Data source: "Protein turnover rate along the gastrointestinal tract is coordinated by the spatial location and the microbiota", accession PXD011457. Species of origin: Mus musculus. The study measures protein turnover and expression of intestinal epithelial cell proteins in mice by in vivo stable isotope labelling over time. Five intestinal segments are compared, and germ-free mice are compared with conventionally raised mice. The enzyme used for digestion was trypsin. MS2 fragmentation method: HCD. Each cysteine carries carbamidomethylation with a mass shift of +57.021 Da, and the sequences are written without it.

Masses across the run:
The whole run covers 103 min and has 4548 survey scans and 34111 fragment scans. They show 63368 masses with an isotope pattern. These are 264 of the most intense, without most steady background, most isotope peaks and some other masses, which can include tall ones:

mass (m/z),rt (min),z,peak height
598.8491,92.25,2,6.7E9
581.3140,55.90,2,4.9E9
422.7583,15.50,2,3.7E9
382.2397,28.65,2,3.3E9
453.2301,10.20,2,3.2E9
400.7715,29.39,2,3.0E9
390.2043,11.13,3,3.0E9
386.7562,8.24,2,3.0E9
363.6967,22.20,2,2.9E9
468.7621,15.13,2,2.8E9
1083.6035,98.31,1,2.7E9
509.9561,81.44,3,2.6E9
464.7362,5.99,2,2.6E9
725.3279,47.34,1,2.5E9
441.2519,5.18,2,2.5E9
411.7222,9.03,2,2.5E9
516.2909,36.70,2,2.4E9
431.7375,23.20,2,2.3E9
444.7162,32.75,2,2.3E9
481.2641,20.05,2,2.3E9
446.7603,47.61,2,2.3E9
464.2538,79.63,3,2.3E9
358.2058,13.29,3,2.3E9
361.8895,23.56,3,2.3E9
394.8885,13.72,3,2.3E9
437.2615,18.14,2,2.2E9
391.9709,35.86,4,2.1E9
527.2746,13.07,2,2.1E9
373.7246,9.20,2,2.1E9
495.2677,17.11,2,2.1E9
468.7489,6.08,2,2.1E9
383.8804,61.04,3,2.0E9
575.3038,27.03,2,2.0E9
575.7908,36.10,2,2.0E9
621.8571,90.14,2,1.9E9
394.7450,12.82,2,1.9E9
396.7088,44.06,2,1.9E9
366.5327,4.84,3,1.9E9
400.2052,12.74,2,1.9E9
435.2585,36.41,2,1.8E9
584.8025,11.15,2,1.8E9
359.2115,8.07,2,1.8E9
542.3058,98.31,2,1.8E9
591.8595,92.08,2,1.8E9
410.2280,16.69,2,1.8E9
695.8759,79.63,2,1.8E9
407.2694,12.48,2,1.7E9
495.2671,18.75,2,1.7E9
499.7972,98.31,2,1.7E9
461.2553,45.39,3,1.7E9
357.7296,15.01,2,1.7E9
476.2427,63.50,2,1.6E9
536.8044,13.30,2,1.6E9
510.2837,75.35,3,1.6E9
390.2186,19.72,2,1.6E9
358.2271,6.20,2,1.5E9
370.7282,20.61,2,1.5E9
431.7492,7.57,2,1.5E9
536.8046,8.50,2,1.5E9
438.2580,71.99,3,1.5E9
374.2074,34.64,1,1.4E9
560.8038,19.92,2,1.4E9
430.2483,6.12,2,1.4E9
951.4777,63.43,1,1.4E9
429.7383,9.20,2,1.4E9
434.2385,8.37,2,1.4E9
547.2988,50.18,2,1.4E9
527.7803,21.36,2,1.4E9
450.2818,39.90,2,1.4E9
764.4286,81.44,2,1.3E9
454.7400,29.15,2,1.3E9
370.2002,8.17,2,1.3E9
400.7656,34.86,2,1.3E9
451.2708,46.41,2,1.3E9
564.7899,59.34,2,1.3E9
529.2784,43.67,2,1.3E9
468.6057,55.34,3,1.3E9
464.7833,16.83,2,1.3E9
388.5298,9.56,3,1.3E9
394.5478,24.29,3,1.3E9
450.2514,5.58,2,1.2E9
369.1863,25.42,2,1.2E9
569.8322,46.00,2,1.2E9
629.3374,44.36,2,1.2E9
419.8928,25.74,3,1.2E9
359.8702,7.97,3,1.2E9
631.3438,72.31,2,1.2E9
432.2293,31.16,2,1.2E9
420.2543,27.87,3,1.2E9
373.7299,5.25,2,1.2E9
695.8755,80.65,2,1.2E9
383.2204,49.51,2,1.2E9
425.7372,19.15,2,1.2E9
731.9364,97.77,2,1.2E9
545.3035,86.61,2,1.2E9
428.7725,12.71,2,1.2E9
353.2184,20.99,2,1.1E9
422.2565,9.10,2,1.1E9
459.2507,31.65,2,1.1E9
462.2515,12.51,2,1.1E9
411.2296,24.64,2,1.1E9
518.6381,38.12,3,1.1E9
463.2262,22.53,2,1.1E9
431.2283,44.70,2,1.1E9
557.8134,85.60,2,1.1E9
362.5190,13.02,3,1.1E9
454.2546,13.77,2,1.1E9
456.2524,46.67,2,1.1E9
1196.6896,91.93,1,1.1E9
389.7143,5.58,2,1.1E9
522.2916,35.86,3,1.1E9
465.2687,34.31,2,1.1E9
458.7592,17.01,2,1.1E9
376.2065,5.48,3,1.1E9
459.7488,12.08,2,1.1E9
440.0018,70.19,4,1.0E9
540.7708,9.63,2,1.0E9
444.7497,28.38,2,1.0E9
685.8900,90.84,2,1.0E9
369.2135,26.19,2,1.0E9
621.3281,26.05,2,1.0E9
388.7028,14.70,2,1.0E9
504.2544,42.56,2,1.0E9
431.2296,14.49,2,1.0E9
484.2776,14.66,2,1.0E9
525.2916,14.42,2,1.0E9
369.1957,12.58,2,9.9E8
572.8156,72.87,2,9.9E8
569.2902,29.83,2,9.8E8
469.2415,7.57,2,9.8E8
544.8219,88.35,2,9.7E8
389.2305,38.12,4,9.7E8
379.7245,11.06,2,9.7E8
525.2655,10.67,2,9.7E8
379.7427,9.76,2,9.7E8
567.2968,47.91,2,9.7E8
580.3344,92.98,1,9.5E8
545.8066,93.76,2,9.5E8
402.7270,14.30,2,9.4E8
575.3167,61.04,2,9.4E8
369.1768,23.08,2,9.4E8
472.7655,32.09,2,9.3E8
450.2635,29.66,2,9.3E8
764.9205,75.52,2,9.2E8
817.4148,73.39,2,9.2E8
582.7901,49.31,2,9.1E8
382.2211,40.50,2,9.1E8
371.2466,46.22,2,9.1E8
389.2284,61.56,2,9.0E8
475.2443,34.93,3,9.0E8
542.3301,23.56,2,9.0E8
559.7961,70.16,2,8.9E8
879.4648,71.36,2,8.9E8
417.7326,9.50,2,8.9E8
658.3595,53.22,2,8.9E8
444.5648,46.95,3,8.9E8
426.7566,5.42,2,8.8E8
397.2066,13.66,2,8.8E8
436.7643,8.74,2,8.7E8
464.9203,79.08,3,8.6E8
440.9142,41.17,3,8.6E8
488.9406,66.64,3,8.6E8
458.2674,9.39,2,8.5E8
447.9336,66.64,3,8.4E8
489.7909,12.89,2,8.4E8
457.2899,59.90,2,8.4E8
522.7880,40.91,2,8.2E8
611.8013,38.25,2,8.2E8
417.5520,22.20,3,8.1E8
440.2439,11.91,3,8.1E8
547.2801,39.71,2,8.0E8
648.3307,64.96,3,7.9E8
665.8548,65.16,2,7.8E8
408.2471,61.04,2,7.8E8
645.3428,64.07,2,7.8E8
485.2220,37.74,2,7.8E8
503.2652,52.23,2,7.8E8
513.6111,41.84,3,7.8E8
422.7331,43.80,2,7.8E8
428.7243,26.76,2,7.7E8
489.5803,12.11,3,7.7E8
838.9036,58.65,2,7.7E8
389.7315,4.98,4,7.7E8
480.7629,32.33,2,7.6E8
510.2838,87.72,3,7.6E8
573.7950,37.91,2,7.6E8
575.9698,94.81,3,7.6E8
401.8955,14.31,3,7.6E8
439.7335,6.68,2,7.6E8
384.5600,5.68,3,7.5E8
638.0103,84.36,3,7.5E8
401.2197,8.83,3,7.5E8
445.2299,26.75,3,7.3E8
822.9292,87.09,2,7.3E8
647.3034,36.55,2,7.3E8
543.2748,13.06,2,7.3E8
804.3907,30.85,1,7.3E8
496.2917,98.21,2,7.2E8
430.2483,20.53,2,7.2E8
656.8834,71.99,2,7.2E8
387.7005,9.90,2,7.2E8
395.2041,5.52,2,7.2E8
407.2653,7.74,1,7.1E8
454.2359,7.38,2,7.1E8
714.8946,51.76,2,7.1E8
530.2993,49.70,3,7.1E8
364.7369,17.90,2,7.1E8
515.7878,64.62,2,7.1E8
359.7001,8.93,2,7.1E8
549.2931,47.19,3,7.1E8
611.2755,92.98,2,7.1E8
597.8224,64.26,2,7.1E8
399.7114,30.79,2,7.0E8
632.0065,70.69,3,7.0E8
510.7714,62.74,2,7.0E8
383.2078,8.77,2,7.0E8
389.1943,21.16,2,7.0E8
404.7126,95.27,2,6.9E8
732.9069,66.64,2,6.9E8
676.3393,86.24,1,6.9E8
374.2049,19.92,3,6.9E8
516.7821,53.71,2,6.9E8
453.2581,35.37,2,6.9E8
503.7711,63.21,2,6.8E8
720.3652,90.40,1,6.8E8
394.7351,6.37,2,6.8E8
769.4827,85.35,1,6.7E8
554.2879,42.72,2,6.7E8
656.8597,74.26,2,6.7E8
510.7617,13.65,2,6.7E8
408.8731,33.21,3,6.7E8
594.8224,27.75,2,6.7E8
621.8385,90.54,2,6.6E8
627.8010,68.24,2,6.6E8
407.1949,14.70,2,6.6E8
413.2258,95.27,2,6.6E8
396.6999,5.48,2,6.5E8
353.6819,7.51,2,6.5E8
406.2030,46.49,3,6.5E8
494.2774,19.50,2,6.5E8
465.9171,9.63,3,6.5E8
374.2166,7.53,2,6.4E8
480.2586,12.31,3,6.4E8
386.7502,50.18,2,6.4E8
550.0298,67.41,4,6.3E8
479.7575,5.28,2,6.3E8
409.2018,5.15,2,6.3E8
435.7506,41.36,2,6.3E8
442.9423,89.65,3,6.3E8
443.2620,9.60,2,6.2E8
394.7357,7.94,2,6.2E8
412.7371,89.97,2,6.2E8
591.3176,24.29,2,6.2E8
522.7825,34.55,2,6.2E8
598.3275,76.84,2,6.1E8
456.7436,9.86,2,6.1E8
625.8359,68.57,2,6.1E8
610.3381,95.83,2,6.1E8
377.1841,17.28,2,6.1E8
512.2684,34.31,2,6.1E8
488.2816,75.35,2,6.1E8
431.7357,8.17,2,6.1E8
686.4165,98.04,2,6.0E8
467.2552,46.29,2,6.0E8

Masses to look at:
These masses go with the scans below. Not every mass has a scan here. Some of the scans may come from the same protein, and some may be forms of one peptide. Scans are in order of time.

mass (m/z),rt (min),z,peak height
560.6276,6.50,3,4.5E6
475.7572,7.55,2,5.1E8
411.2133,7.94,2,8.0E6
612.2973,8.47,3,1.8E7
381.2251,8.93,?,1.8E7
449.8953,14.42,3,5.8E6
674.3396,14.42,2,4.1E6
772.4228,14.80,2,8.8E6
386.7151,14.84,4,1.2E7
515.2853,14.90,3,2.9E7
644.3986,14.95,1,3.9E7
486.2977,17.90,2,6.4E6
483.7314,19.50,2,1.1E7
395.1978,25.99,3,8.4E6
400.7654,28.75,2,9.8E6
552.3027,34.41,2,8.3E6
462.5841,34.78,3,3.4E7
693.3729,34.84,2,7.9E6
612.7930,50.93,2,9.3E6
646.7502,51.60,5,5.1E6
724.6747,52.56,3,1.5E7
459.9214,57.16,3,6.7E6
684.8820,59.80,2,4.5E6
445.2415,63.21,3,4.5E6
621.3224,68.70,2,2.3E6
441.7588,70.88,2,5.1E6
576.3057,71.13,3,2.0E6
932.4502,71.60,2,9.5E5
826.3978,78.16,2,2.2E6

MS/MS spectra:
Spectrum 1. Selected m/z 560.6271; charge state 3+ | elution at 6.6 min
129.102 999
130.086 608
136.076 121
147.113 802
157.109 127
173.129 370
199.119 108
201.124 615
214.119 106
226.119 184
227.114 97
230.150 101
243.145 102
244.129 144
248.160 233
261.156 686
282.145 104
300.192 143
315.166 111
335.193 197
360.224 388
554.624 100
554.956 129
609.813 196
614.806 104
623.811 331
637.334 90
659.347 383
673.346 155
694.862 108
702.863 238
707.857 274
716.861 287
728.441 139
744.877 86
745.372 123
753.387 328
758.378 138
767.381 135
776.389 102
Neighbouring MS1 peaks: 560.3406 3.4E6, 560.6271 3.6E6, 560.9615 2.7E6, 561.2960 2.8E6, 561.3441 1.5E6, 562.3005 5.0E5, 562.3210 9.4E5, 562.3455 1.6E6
Assigned peaks:
129.10 y1-H2O+
130.09 y1-NH3+
147.11 y1+
173.13 TV-CO internal
201.12 TV internal
227.11 b2-NH3+
230.15 y2-H2O+
248.16 y2+
335.19 y3+
554.62 prec-H2O+++
554.96 prec-NH3+++
614.81 b13-H2O++
623.81 b13++
673.35 b14++
707.86 b15-H2O++
716.86 b15++
753.39 y16-H2O++
758.38 b8+
767.38 b16++
Proposed peptides:
1. RSPTGSTASRGSTVSTK | 0.90

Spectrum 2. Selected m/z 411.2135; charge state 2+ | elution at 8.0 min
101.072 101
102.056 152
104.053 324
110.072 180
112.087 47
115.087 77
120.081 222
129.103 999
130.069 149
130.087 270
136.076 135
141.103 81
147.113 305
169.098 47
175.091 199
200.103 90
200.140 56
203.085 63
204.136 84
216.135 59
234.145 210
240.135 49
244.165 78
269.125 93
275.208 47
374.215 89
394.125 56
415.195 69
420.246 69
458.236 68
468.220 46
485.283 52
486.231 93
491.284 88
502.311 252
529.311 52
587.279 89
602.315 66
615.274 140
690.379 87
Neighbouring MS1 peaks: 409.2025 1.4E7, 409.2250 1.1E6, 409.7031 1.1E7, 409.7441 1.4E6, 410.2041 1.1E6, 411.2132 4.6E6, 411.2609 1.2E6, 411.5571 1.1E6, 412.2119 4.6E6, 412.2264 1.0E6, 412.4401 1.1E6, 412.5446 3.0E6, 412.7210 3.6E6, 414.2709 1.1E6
Assigned peaks:
101.07 imm Q
104.05 imm M
129.10 y1-H2O+
130.09 y1-NH3+
147.11 y1+
175.09 a2+
203.09 b2+
216.14 y2-H2O+
234.15 y2+
420.25 y4+
491.28 y5+
602.32 y6-NH3+
690.38 y7+
Proposed peptides:
1. MAQASVSK | 0.99

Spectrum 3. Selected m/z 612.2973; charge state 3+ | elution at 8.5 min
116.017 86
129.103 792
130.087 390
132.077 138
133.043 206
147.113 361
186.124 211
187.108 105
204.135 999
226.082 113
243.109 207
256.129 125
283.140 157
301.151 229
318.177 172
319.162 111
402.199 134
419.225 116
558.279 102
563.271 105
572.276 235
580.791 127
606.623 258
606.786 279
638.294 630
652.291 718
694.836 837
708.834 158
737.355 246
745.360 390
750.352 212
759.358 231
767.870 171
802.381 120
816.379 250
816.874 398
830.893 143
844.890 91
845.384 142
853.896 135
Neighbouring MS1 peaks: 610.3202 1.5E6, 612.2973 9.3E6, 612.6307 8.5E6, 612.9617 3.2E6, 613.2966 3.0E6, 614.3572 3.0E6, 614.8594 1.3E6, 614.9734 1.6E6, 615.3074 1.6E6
Assigned peaks:
129.10 y1-H2O+
130.09 y1-NH3+
133.04 imm C(cam)
147.11 y1+
186.12 y2-H2O+
187.11 y2-NH3+
204.14 y2+
226.08 b2-NH3+
243.11 b2+
301.15 y3-NH3+
318.18 y3+
402.20 y4-NH3+
419.23 y4+
563.27 b10-H2O++
572.28 b10++
606.62 prec-NH3+++
652.29 b11++
708.83 b12++
750.35 b13-H2O++
759.36 b13++
816.38 b14++
816.87 b14++ isotope
844.89 b15++
Proposed peptides:
1. NQVRRCQGGSCITNGK | 0.90

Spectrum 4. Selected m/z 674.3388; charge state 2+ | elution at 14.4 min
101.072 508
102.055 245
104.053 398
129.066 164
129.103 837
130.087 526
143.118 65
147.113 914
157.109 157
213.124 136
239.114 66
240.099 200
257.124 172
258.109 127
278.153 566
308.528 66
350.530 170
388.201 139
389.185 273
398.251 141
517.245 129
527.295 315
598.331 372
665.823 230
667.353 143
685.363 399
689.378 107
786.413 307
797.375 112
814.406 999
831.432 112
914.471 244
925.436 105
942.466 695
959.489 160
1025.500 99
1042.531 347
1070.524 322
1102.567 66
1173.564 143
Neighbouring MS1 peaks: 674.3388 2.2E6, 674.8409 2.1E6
Assigned peaks:
101.07 imm Q
102.06 imm E
104.05 imm M
129.10 y1-H2O+
130.09 y1-NH3+
147.11 y1+
240.10 EQ-H2O internal
257.12 QQ internal
258.11 EQ internal
278.15 y2+
388.20 y3-H2O+
389.19 y3-NH3+
398.25 b3+
517.25 y4-NH3+
527.30 b4+
598.33 b5+
665.82 prec-NH3++
667.35 b6-H2O+
685.36 b6+
786.41 a7+
797.38 b7-NH3+
814.41 b7+
914.47 a8+
925.44 b8-NH3+
942.47 b8+
1042.53 a9+
1070.52 b9+
1173.56 y10-H2O+
Proposed peptides:
1. RQLEASEQQMK | 0.99

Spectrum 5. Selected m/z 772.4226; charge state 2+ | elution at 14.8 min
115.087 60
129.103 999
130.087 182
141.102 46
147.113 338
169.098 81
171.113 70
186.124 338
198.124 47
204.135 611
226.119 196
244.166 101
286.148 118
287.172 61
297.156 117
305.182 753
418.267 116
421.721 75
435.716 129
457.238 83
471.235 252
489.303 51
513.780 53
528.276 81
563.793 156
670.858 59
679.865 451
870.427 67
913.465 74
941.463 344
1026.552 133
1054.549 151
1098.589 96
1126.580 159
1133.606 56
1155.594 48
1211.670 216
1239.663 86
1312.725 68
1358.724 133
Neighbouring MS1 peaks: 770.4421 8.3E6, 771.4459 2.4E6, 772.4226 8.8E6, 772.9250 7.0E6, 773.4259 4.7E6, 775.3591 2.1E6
Assigned peaks:
129.10 y1-H2O+
130.09 y1-NH3+
147.11 y1+
169.10 b2-NH3+
171.11 AV internal
186.12 b2+
198.12 PQ-CO internal
204.14 y2+
226.12 PQ internal
287.17 y3-H2O+
297.16 PQA internal
305.18 y3+
418.27 y4+
489.30 y5+
528.28 b10++
563.79 b11++
670.86 b13++
679.87 y13++
1098.59 a11+
1126.58 b11+
1133.61 y11+
1211.67 a12+
1239.66 b12+
1358.72 y13+
Proposed peptides:
1. GKPQAVRCSAAITGK | 0.99

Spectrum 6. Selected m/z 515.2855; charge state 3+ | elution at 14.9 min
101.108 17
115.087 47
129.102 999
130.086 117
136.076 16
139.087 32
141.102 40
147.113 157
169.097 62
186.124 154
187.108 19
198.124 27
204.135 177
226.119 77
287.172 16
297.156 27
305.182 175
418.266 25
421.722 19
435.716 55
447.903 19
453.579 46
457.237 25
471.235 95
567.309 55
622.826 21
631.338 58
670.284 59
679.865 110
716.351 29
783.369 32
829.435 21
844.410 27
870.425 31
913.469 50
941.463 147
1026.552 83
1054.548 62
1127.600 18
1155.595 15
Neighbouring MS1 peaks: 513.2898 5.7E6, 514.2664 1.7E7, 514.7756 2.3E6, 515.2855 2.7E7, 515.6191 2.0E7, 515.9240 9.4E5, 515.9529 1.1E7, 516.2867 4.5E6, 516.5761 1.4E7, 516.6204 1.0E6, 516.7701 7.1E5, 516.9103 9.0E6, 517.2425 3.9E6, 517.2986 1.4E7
Same neutral mass as scan 5, in a different charge state and at about the same time. Shared peaks include that scan's b2+, y1+, y2+, y3+, y4+ and y13++.
Assigned peaks:
101.11 imm K
129.10 y1-H2O+
130.09 y1-NH3+
147.11 y1+
169.10 b2-NH3+
186.12 b2+
187.11 y2-NH3+
204.14 y2+
287.17 y3-H2O+
297.16 PQA internal
305.18 y3+
418.27 y4+
453.58 y13+++
567.31 y11++
622.83 y12-NH3++
631.34 y12++
679.87 y13++
Proposed peptides:
1. GKPQAVRCSAAITGK | 0.99

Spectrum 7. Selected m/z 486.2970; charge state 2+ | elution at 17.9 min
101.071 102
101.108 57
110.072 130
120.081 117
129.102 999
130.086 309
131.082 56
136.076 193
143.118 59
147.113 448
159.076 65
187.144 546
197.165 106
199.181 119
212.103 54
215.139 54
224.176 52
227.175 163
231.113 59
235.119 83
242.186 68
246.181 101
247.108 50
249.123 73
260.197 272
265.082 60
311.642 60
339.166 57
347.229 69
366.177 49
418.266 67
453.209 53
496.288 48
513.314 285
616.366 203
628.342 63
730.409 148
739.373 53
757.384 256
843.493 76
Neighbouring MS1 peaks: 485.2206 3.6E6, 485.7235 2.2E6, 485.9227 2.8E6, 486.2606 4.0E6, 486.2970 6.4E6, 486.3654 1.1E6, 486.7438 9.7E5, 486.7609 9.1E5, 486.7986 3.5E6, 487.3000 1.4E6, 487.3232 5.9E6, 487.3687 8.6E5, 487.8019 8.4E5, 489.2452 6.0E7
Assigned peaks:
101.11 a1+
129.10 y1-H2O+
130.09 y1-NH3+
147.11 y1+
224.18 b2-H2O+
242.19 b2+
260.20 y2+
347.23 y3+
418.27 y4+
616.37 y6+
730.41 y7+
843.49 y8+
Proposed peptides:
1. KINPTASLK | 0.99

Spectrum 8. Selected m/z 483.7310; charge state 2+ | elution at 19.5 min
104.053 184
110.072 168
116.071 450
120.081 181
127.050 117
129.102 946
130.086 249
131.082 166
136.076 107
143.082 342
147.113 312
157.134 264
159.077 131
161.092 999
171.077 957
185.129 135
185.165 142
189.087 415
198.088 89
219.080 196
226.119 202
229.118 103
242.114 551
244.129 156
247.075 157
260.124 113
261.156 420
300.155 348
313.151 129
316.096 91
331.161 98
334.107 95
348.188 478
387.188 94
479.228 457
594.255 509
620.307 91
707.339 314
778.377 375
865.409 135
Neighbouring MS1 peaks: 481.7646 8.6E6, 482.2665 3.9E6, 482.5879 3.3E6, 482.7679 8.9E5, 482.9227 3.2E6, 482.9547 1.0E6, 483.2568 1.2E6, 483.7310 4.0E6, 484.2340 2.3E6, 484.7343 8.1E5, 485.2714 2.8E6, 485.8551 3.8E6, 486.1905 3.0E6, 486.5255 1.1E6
Assigned peaks:
104.05 imm M
129.10 y1-H2O+
130.09 y1-NH3+
131.08 SA-CO internal
147.11 y1+
157.13 AL-CO internal
159.08 SA internal
161.09 a2+
171.08 b2-H2O+
185.13 AL internal
189.09 b2+
219.08 MS internal
229.12 LD internal
242.11 b3-H2O+
244.13 y2-NH3+
247.08 DM internal
260.12 b3+
261.16 y2+
300.16 ALD internal
316.10 DMS-H2O internal
331.16 y3-NH3+
334.11 DMS internal
348.19 y3+
387.19 SALD internal
479.23 y4+
594.26 y5+
707.34 y6+
778.38 y7+
865.41 y8+
Proposed peptides:
1. TSALDMSNK | 0.99

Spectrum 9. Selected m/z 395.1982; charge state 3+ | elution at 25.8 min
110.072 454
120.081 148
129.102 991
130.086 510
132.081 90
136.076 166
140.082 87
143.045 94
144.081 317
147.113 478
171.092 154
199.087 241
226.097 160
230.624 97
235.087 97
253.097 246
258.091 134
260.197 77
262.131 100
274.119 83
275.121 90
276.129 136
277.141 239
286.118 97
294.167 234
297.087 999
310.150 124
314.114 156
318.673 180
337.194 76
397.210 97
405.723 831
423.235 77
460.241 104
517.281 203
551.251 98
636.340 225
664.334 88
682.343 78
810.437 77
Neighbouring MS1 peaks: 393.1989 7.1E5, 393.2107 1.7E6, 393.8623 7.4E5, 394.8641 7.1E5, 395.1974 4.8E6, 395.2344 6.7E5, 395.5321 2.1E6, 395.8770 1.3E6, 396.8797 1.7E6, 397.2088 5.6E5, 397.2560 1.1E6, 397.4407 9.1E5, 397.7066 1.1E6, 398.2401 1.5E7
Assigned peaks:
120.08 imm F
129.10 y1-H2O+
130.09 y1-NH3+
147.11 y1+
230.62 y4++
460.24 y4+
664.33 y6+
Proposed peptides:
1. QFFPFGDPTK | 0.90

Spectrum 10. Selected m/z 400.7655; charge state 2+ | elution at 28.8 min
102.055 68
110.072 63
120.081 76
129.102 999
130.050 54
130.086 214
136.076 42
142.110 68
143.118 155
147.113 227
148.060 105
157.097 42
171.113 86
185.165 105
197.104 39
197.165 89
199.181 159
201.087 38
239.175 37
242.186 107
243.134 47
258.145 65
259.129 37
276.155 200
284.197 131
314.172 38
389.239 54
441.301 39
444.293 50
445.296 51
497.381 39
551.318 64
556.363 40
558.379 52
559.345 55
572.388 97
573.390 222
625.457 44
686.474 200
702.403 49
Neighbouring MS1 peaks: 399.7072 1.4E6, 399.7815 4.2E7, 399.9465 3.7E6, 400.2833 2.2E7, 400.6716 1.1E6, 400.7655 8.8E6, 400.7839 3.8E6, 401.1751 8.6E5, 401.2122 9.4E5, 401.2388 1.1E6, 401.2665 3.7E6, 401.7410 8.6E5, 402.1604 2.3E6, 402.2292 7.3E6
Assigned peaks:
102.06 imm E
130.05 y1-H2O+
148.06 y1+
242.19 b2+
258.15 y2-H2O+
259.13 y2-NH3+
276.16 y2+
389.24 y3+
559.35 y5+
Proposed peptides:
1. KLGLLKE | 0.85
2. LKAVLEK | 0.10

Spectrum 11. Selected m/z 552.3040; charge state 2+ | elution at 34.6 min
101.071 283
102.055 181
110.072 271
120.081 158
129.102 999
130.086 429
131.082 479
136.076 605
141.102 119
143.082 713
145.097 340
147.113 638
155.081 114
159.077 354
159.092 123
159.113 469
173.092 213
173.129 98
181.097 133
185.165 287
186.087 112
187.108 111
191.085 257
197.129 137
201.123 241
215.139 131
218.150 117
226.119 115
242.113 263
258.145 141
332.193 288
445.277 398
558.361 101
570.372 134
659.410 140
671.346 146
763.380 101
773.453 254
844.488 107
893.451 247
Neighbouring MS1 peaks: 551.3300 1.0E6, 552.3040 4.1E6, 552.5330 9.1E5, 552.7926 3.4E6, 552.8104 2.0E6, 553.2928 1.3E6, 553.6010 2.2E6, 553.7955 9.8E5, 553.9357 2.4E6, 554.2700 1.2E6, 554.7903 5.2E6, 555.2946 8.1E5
Assigned peaks:
101.07 imm Q
129.10 y1-H2O+
130.09 y1-NH3+
131.08 a2+
147.11 y1+
159.08 b2+
242.11 b3-H2O+
258.15 y2-NH3+
332.19 y3+
445.28 y4+
558.36 y5+
659.41 y6+
773.45 y7+
844.49 y8+
Proposed peptides:
1. SATANTILGQK | 0.99

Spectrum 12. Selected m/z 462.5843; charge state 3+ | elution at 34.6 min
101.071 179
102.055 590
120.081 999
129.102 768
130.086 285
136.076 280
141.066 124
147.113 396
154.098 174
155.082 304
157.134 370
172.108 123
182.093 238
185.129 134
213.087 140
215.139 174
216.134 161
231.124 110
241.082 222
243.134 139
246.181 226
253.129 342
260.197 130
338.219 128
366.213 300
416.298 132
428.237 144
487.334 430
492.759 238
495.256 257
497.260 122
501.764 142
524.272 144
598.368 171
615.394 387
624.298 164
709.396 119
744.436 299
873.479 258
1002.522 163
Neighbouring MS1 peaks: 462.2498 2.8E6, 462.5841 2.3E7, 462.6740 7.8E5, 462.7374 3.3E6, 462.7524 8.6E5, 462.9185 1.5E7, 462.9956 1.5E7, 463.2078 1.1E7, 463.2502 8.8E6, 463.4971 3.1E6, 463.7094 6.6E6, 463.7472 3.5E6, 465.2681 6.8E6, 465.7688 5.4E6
Assigned peaks:
101.07 a1+
102.06 imm E
129.10 y1-H2O+
130.09 y1-NH3+
147.11 y1+
157.13 AL-CO internal
172.11 a2+
182.09 b2-H2O+
185.13 AL internal
215.14 LE-CO internal
243.13 LE internal
253.13 b3-H2O+
260.20 y2+
366.21 b4-H2O+
416.30 y3+
428.24 y7-H2O++
487.33 y4+
492.76 y8-H2O++
495.26 b5-H2O+
501.76 y8++
598.37 y5-NH3+
615.39 y5+
624.30 b6-H2O+
744.44 y6+
873.48 y7+
1002.52 y8+
Proposed peptides:
1. QAALEEEQARLK | 0.99

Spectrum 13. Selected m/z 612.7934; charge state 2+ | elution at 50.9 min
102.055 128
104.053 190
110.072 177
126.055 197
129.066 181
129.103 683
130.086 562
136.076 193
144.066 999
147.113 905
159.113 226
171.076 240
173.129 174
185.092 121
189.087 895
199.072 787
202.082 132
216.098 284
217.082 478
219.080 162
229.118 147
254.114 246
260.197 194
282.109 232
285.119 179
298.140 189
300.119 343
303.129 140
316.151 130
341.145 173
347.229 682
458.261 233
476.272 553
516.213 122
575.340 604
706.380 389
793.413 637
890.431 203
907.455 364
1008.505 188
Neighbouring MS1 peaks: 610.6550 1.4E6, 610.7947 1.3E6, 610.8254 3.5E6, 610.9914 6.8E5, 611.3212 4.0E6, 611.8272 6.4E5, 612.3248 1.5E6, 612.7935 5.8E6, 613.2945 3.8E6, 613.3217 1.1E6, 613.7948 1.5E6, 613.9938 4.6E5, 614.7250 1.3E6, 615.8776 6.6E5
Assigned peaks:
102.06 imm E
104.05 imm M
129.10 y1-H2O+
130.09 y1-NH3+
147.11 y1+
189.09 a2+
199.07 b2-H2O+
202.08 NS internal
216.10 TN internal
217.08 b2+
219.08 SM internal
229.12 VE internal
260.20 y2+
285.12 TNS-H2O internal
298.14 VES-H2O internal
300.12 b3-H2O+
303.13 TNS internal
316.15 VES internal
347.23 y3+
458.26 y4-H2O+
476.27 y4+
575.34 y5+
706.38 y6+
793.41 y7+
890.43 y8-NH3+
907.46 y8+
1008.51 y9+
Proposed peptides:
1. DTTNSMVESIK | 0.99

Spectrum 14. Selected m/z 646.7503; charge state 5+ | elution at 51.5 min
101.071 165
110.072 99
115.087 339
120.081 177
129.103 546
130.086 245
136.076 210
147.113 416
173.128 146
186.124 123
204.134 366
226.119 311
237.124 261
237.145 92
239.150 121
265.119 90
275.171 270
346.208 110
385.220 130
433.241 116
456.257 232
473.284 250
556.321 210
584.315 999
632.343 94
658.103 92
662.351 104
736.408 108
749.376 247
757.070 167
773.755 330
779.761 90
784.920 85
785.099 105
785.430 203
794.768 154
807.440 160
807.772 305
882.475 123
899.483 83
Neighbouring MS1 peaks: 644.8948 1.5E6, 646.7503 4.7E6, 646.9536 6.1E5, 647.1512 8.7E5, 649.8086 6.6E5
Assigned peaks:
101.07 imm Q
120.08 b2-NH3++
129.10 y1-H2O+
130.09 y1-NH3+
147.11 y1+
186.12 y2-H2O+
204.13 y2+
226.12 QP internal
239.15 b2-NH3+
275.17 y3+
346.21 y4+
385.22 b3+
433.24 y5+
456.26 b4+
556.32 a5+
584.32 b5+
662.35 y8+
749.38 y9+
773.76 y25+++
807.44 y26+++
807.77 y26+++ isotope
882.48 y28+++
Proposed peptides:
1. VREAQPQTPSQARAPARPASPALVSGTASAAGK picked at isotope +1 | 0.90

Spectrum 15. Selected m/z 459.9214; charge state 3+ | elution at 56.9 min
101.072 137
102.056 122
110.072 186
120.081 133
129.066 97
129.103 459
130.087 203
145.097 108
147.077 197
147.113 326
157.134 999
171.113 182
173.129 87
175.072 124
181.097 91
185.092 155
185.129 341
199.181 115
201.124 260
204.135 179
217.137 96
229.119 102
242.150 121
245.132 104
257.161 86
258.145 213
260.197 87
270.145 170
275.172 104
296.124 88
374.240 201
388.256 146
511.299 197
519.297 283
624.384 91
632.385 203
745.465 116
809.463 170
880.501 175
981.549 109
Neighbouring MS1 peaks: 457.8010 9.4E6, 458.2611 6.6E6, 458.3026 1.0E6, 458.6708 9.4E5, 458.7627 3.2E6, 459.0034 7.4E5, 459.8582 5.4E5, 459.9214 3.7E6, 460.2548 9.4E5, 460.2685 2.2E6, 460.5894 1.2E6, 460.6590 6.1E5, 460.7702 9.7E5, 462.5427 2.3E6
Assigned peaks:
101.07 imm Q
110.07 imm H
129.07 AG internal
129.10 y1-H2O+
130.09 y1-NH3+
147.11 y1+
157.13 a2+
171.11 GL internal
185.13 b2+
201.12 LD-CO internal
204.14 y2+
229.12 LD internal
242.15 QL internal
270.15 PTA internal
374.24 y4+
511.30 y5+
624.38 y6+
809.46 y8+
880.50 y9+
981.55 y10+
Proposed peptides:
1. ALDPTAGQLHGLGK | 0.99

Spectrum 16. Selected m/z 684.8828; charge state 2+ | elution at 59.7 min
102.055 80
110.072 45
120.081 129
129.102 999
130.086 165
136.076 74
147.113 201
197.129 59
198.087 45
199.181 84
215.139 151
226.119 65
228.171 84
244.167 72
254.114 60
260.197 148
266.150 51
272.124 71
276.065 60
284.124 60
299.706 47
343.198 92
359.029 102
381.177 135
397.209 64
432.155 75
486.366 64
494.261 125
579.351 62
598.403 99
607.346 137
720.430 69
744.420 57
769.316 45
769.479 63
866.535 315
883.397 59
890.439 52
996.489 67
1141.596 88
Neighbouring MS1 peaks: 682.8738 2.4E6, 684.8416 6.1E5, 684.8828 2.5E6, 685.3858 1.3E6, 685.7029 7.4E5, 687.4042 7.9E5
Assigned peaks:
129.10 y1-H2O+
130.09 y1-NH3+
147.11 y1+
228.17 b2+
260.20 y2+
266.15 PPA internal
284.12 PAD internal
343.20 b3+
381.18 PPAD internal
397.21 PADL internal
486.37 y4+
494.26 PPADL internal
607.35 PPADLI internal
769.48 y7+
866.54 y8+
883.40 b8+
996.49 b9+
1141.60 y10+
Proposed peptides:
1. VKDCPPADLIIK | 0.99

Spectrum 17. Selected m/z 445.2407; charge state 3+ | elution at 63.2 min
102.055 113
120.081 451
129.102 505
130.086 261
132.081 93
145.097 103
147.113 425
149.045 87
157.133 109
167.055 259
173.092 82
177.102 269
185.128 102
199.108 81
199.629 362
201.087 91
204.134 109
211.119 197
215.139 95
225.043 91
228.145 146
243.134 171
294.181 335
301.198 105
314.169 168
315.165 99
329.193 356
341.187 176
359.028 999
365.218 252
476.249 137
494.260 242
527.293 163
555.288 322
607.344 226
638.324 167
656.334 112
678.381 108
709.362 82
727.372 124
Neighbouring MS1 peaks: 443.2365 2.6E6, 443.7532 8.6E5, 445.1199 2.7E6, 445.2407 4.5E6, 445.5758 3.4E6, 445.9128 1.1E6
Assigned peaks:
102.06 imm E
120.08 imm F
129.10 y1-H2O+
130.09 y1-NH3+
145.10 TA-CO internal
147.11 y1+
157.13 AL-CO internal
173.09 TA internal
185.13 AL internal
199.11 TP internal
201.09 EA internal
211.12 b2-NH3+
215.14 LE-CO internal
228.15 b2+
243.13 LE internal
294.18 y2+
301.20 a3+
314.17 ALE internal
329.19 b3+
365.22 y3+
476.25 y4-H2O+
494.26 y4+
527.29 a5+
555.29 b5+
607.34 y5+
638.32 b6-H2O+
656.33 b6+
678.38 y6+
709.36 b7-H2O+
727.37 b7+
Proposed peptides:
1. ARTPETALEAFK | 0.99

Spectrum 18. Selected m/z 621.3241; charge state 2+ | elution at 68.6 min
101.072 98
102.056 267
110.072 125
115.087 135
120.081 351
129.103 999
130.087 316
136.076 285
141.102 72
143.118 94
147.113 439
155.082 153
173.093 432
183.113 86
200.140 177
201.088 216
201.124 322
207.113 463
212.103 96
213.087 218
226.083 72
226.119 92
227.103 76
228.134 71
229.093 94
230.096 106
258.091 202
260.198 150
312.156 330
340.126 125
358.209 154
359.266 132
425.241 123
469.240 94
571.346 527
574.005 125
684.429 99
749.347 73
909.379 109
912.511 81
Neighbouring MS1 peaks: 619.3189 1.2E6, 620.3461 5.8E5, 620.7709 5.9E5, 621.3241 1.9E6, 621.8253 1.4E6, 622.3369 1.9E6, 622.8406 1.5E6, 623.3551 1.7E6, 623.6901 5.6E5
Assigned peaks:
102.06 imm E
129.10 y1-H2O+
130.09 y1-NH3+
147.11 y1+
173.09 a2+
201.09 b2+
260.20 y2+
312.16 PDV internal
359.27 y3+
425.24 LPDV internal
571.35 y5+
684.43 y6+
912.51 y8+
Proposed peptides:
1. AEENNLPDVLK | 0.99

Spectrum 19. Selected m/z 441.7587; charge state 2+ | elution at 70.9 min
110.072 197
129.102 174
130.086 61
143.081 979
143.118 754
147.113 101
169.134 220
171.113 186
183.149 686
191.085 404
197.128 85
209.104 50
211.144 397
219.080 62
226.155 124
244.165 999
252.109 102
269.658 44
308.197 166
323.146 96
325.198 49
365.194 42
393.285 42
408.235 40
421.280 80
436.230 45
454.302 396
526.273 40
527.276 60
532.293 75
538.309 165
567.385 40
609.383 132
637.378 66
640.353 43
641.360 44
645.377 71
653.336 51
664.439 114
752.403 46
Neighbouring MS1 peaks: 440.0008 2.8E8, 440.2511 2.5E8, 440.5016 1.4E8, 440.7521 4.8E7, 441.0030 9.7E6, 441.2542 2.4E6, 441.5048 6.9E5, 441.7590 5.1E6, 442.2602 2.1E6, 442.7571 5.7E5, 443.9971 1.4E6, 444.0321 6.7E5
Assigned peaks:
129.10 y1-H2O+
130.09 y1-NH3+
147.11 y1+
191.09 a2+
219.08 b2+
226.16 y2-H2O+
244.17 y2+
308.20 PIP internal
421.28 PIPI internal
454.30 y4+
526.27 b5+
567.39 y5+
664.44 y6+
Proposed peptides:
1. SMPIPIPK | 0.99

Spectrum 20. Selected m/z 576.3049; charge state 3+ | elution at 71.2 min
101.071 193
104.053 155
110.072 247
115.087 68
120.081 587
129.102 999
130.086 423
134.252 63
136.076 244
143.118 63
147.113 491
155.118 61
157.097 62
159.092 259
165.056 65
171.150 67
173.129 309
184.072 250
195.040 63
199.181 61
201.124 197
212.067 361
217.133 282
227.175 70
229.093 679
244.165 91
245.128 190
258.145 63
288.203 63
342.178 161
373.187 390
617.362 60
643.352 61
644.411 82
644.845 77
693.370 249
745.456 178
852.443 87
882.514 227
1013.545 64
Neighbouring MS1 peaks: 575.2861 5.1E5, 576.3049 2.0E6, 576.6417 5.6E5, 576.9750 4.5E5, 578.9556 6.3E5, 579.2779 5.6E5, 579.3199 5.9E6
Assigned peaks:
101.07 imm Q
104.05 imm M
110.07 imm H
120.08 imm F
129.10 y1-H2O+
130.09 y1-NH3+
147.11 y1+
173.13 TV-CO internal
201.12 TV internal
212.07 b2-NH3+
217.13 PF-CO internal
229.09 b2+
245.13 PF internal
342.18 b3+
373.19 PFQ internal
644.41 y5+
644.85 y10++
693.37 y11++
745.46 y6+
882.51 y7+
1013.55 y8+
Proposed peptides:
1. NNIPFQMHTVELRK | 0.99

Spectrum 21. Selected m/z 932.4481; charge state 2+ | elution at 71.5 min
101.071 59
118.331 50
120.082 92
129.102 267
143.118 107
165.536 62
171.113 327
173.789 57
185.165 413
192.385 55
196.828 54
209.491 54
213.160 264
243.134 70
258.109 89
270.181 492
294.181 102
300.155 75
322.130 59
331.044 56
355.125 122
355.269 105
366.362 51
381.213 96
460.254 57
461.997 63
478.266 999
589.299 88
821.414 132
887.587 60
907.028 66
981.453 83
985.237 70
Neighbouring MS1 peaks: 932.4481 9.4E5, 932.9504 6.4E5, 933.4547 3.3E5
Assigned peaks:
101.07 imm Q
120.08 imm F
129.10 y1-H2O+
143.12 GL-CO internal
171.11 GL internal
185.17 a2+
213.16 b2+
243.13 LE internal
258.11 EQ internal
270.18 b3+
294.18 y2+
300.16 GLE internal
381.21 y3+
460.25 y4-H2O+
478.27 y4+
589.30 y5-NH3+
821.41 y7+
981.45 y8+
Proposed peptides:
1. LVGLEQDQCSQQPSFK | 0.90

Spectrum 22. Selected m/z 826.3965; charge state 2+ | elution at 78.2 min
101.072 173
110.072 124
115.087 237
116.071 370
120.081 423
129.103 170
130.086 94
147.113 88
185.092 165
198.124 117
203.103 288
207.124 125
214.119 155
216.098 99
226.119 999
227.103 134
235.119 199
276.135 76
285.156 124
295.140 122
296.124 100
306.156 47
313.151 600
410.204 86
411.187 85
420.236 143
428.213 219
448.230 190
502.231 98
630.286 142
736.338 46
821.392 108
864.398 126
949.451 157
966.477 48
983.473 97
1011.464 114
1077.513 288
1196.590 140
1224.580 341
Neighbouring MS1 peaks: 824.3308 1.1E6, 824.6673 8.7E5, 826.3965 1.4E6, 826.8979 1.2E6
Assigned peaks:
101.07 imm Q
110.07 imm H
116.07 y1+
120.08 imm F
185.09 y2-H2O+
198.12 PQ-CO internal
203.10 y2+
207.12 PH-CO internal
214.12 b2+
216.10 QS internal
226.12 PQ internal
227.10 PE internal
235.12 PH internal
276.14 FQ internal
313.15 y3-H2O+
410.20 y4-H2O+
411.19 y4-NH3+
420.24 a4+
428.21 y4+
448.23 b4+
502.23 PEFQ internal
630.29 PEFQQ internal
736.34 PHPEFQ internal
821.39 b7+
949.45 b8+
1077.51 b9+
1196.59 a10+
1224.58 b10+
Proposed peptides:
1. VNPHPEFQQFPQSP | 0.99

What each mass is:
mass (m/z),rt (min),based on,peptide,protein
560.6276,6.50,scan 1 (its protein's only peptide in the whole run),RSPTGSTASRGSTVSTK,Clasp1 (rests on one peptide)
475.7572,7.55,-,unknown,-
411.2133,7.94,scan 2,MAQASVSK,Fmn1 (or a close relative)
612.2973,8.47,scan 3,NQVRRCQGGSCITNGK,Clca1
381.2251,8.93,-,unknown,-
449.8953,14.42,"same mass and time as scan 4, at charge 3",RQLEASEQQMK,Fmn1 (or a close relative)
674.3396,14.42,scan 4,RQLEASEQQMK,Fmn1 (or a close relative)
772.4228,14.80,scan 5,GKPQAVRCSAAITGK,Clca1
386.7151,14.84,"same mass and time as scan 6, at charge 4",GKPQAVRCSAAITGK,Clca1
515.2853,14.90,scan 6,GKPQAVRCSAAITGK,Clca1
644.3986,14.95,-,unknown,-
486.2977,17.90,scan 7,KINPTASLK,Fmn1 (or a close relative)
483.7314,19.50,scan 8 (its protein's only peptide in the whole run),TSALDMSNK,Plekha6 (rests on one peptide)
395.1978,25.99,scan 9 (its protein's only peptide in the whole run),QFFPFGDPTK,Ncs1 (rests on one peptide)
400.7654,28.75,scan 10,KLGLLKE,Sarg (or a close relative)
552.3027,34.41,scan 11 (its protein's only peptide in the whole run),SATANTILGQK,Gimap7 (rests on one peptide)
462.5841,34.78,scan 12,QAALEEEQARLK,Picalm
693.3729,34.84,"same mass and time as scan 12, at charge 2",QAALEEEQARLK,Picalm
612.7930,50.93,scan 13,DTTNSMVESIK,Osbpl9
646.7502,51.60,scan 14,VREAQPQTPSQARAPARPASPALVSGTASAAGK picked at isotope +1,Sarg
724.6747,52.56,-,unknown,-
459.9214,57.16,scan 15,ALDPTAGQLHGLGK,Nup210
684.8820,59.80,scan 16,VKDCPPADLIIK,Gstt1
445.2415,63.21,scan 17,ARTPETALEAFK,Fmn1
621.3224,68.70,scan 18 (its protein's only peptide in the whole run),AEENNLPDVLK,Ogfod1 (rests on one peptide)
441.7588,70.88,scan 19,SMPIPIPK,Sarg
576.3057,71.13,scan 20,NNIPFQMHTVELRK,Gstt1
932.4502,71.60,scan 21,LVGLEQDQCSQQPSFK,Sarg
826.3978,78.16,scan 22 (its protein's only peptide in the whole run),VNPHPEFQQFPQSP,Slc46a1 (rests on one peptide)

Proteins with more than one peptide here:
- Scans 2, 4, 7 and 17: 4 peptides of Isoform 5 of Formin-1 (Fmn1, Q05860-5). These scans cover residues 394-405, 1060-1070, 1165-1172 and 1183-1191 of its 1204 residues. 3 of the peptides could also come from a close relative.
- Scans 3, 5 and 6: 2 peptides of Calcium-activated chloride channel regulator 1 (Clca1, Q9D7Z6). These scans cover residues 180-210 of its 913 residues.
- Scans 10, 14, 19 and 21: 4 peptides of Specifically androgen-regulated gene protein (Sarg, Q8BI29). These scans cover residues 378-410, 443-450, 552-567 and 600-606 of its 606 residues. 1 of the peptides could also come from a close relative.
- Scans 16 and 20: 2 peptides of Glutathione S-transferase theta-1 (Gstt1, Q64471). These scans cover residues 24-37 and 217-228 of its 240 residues.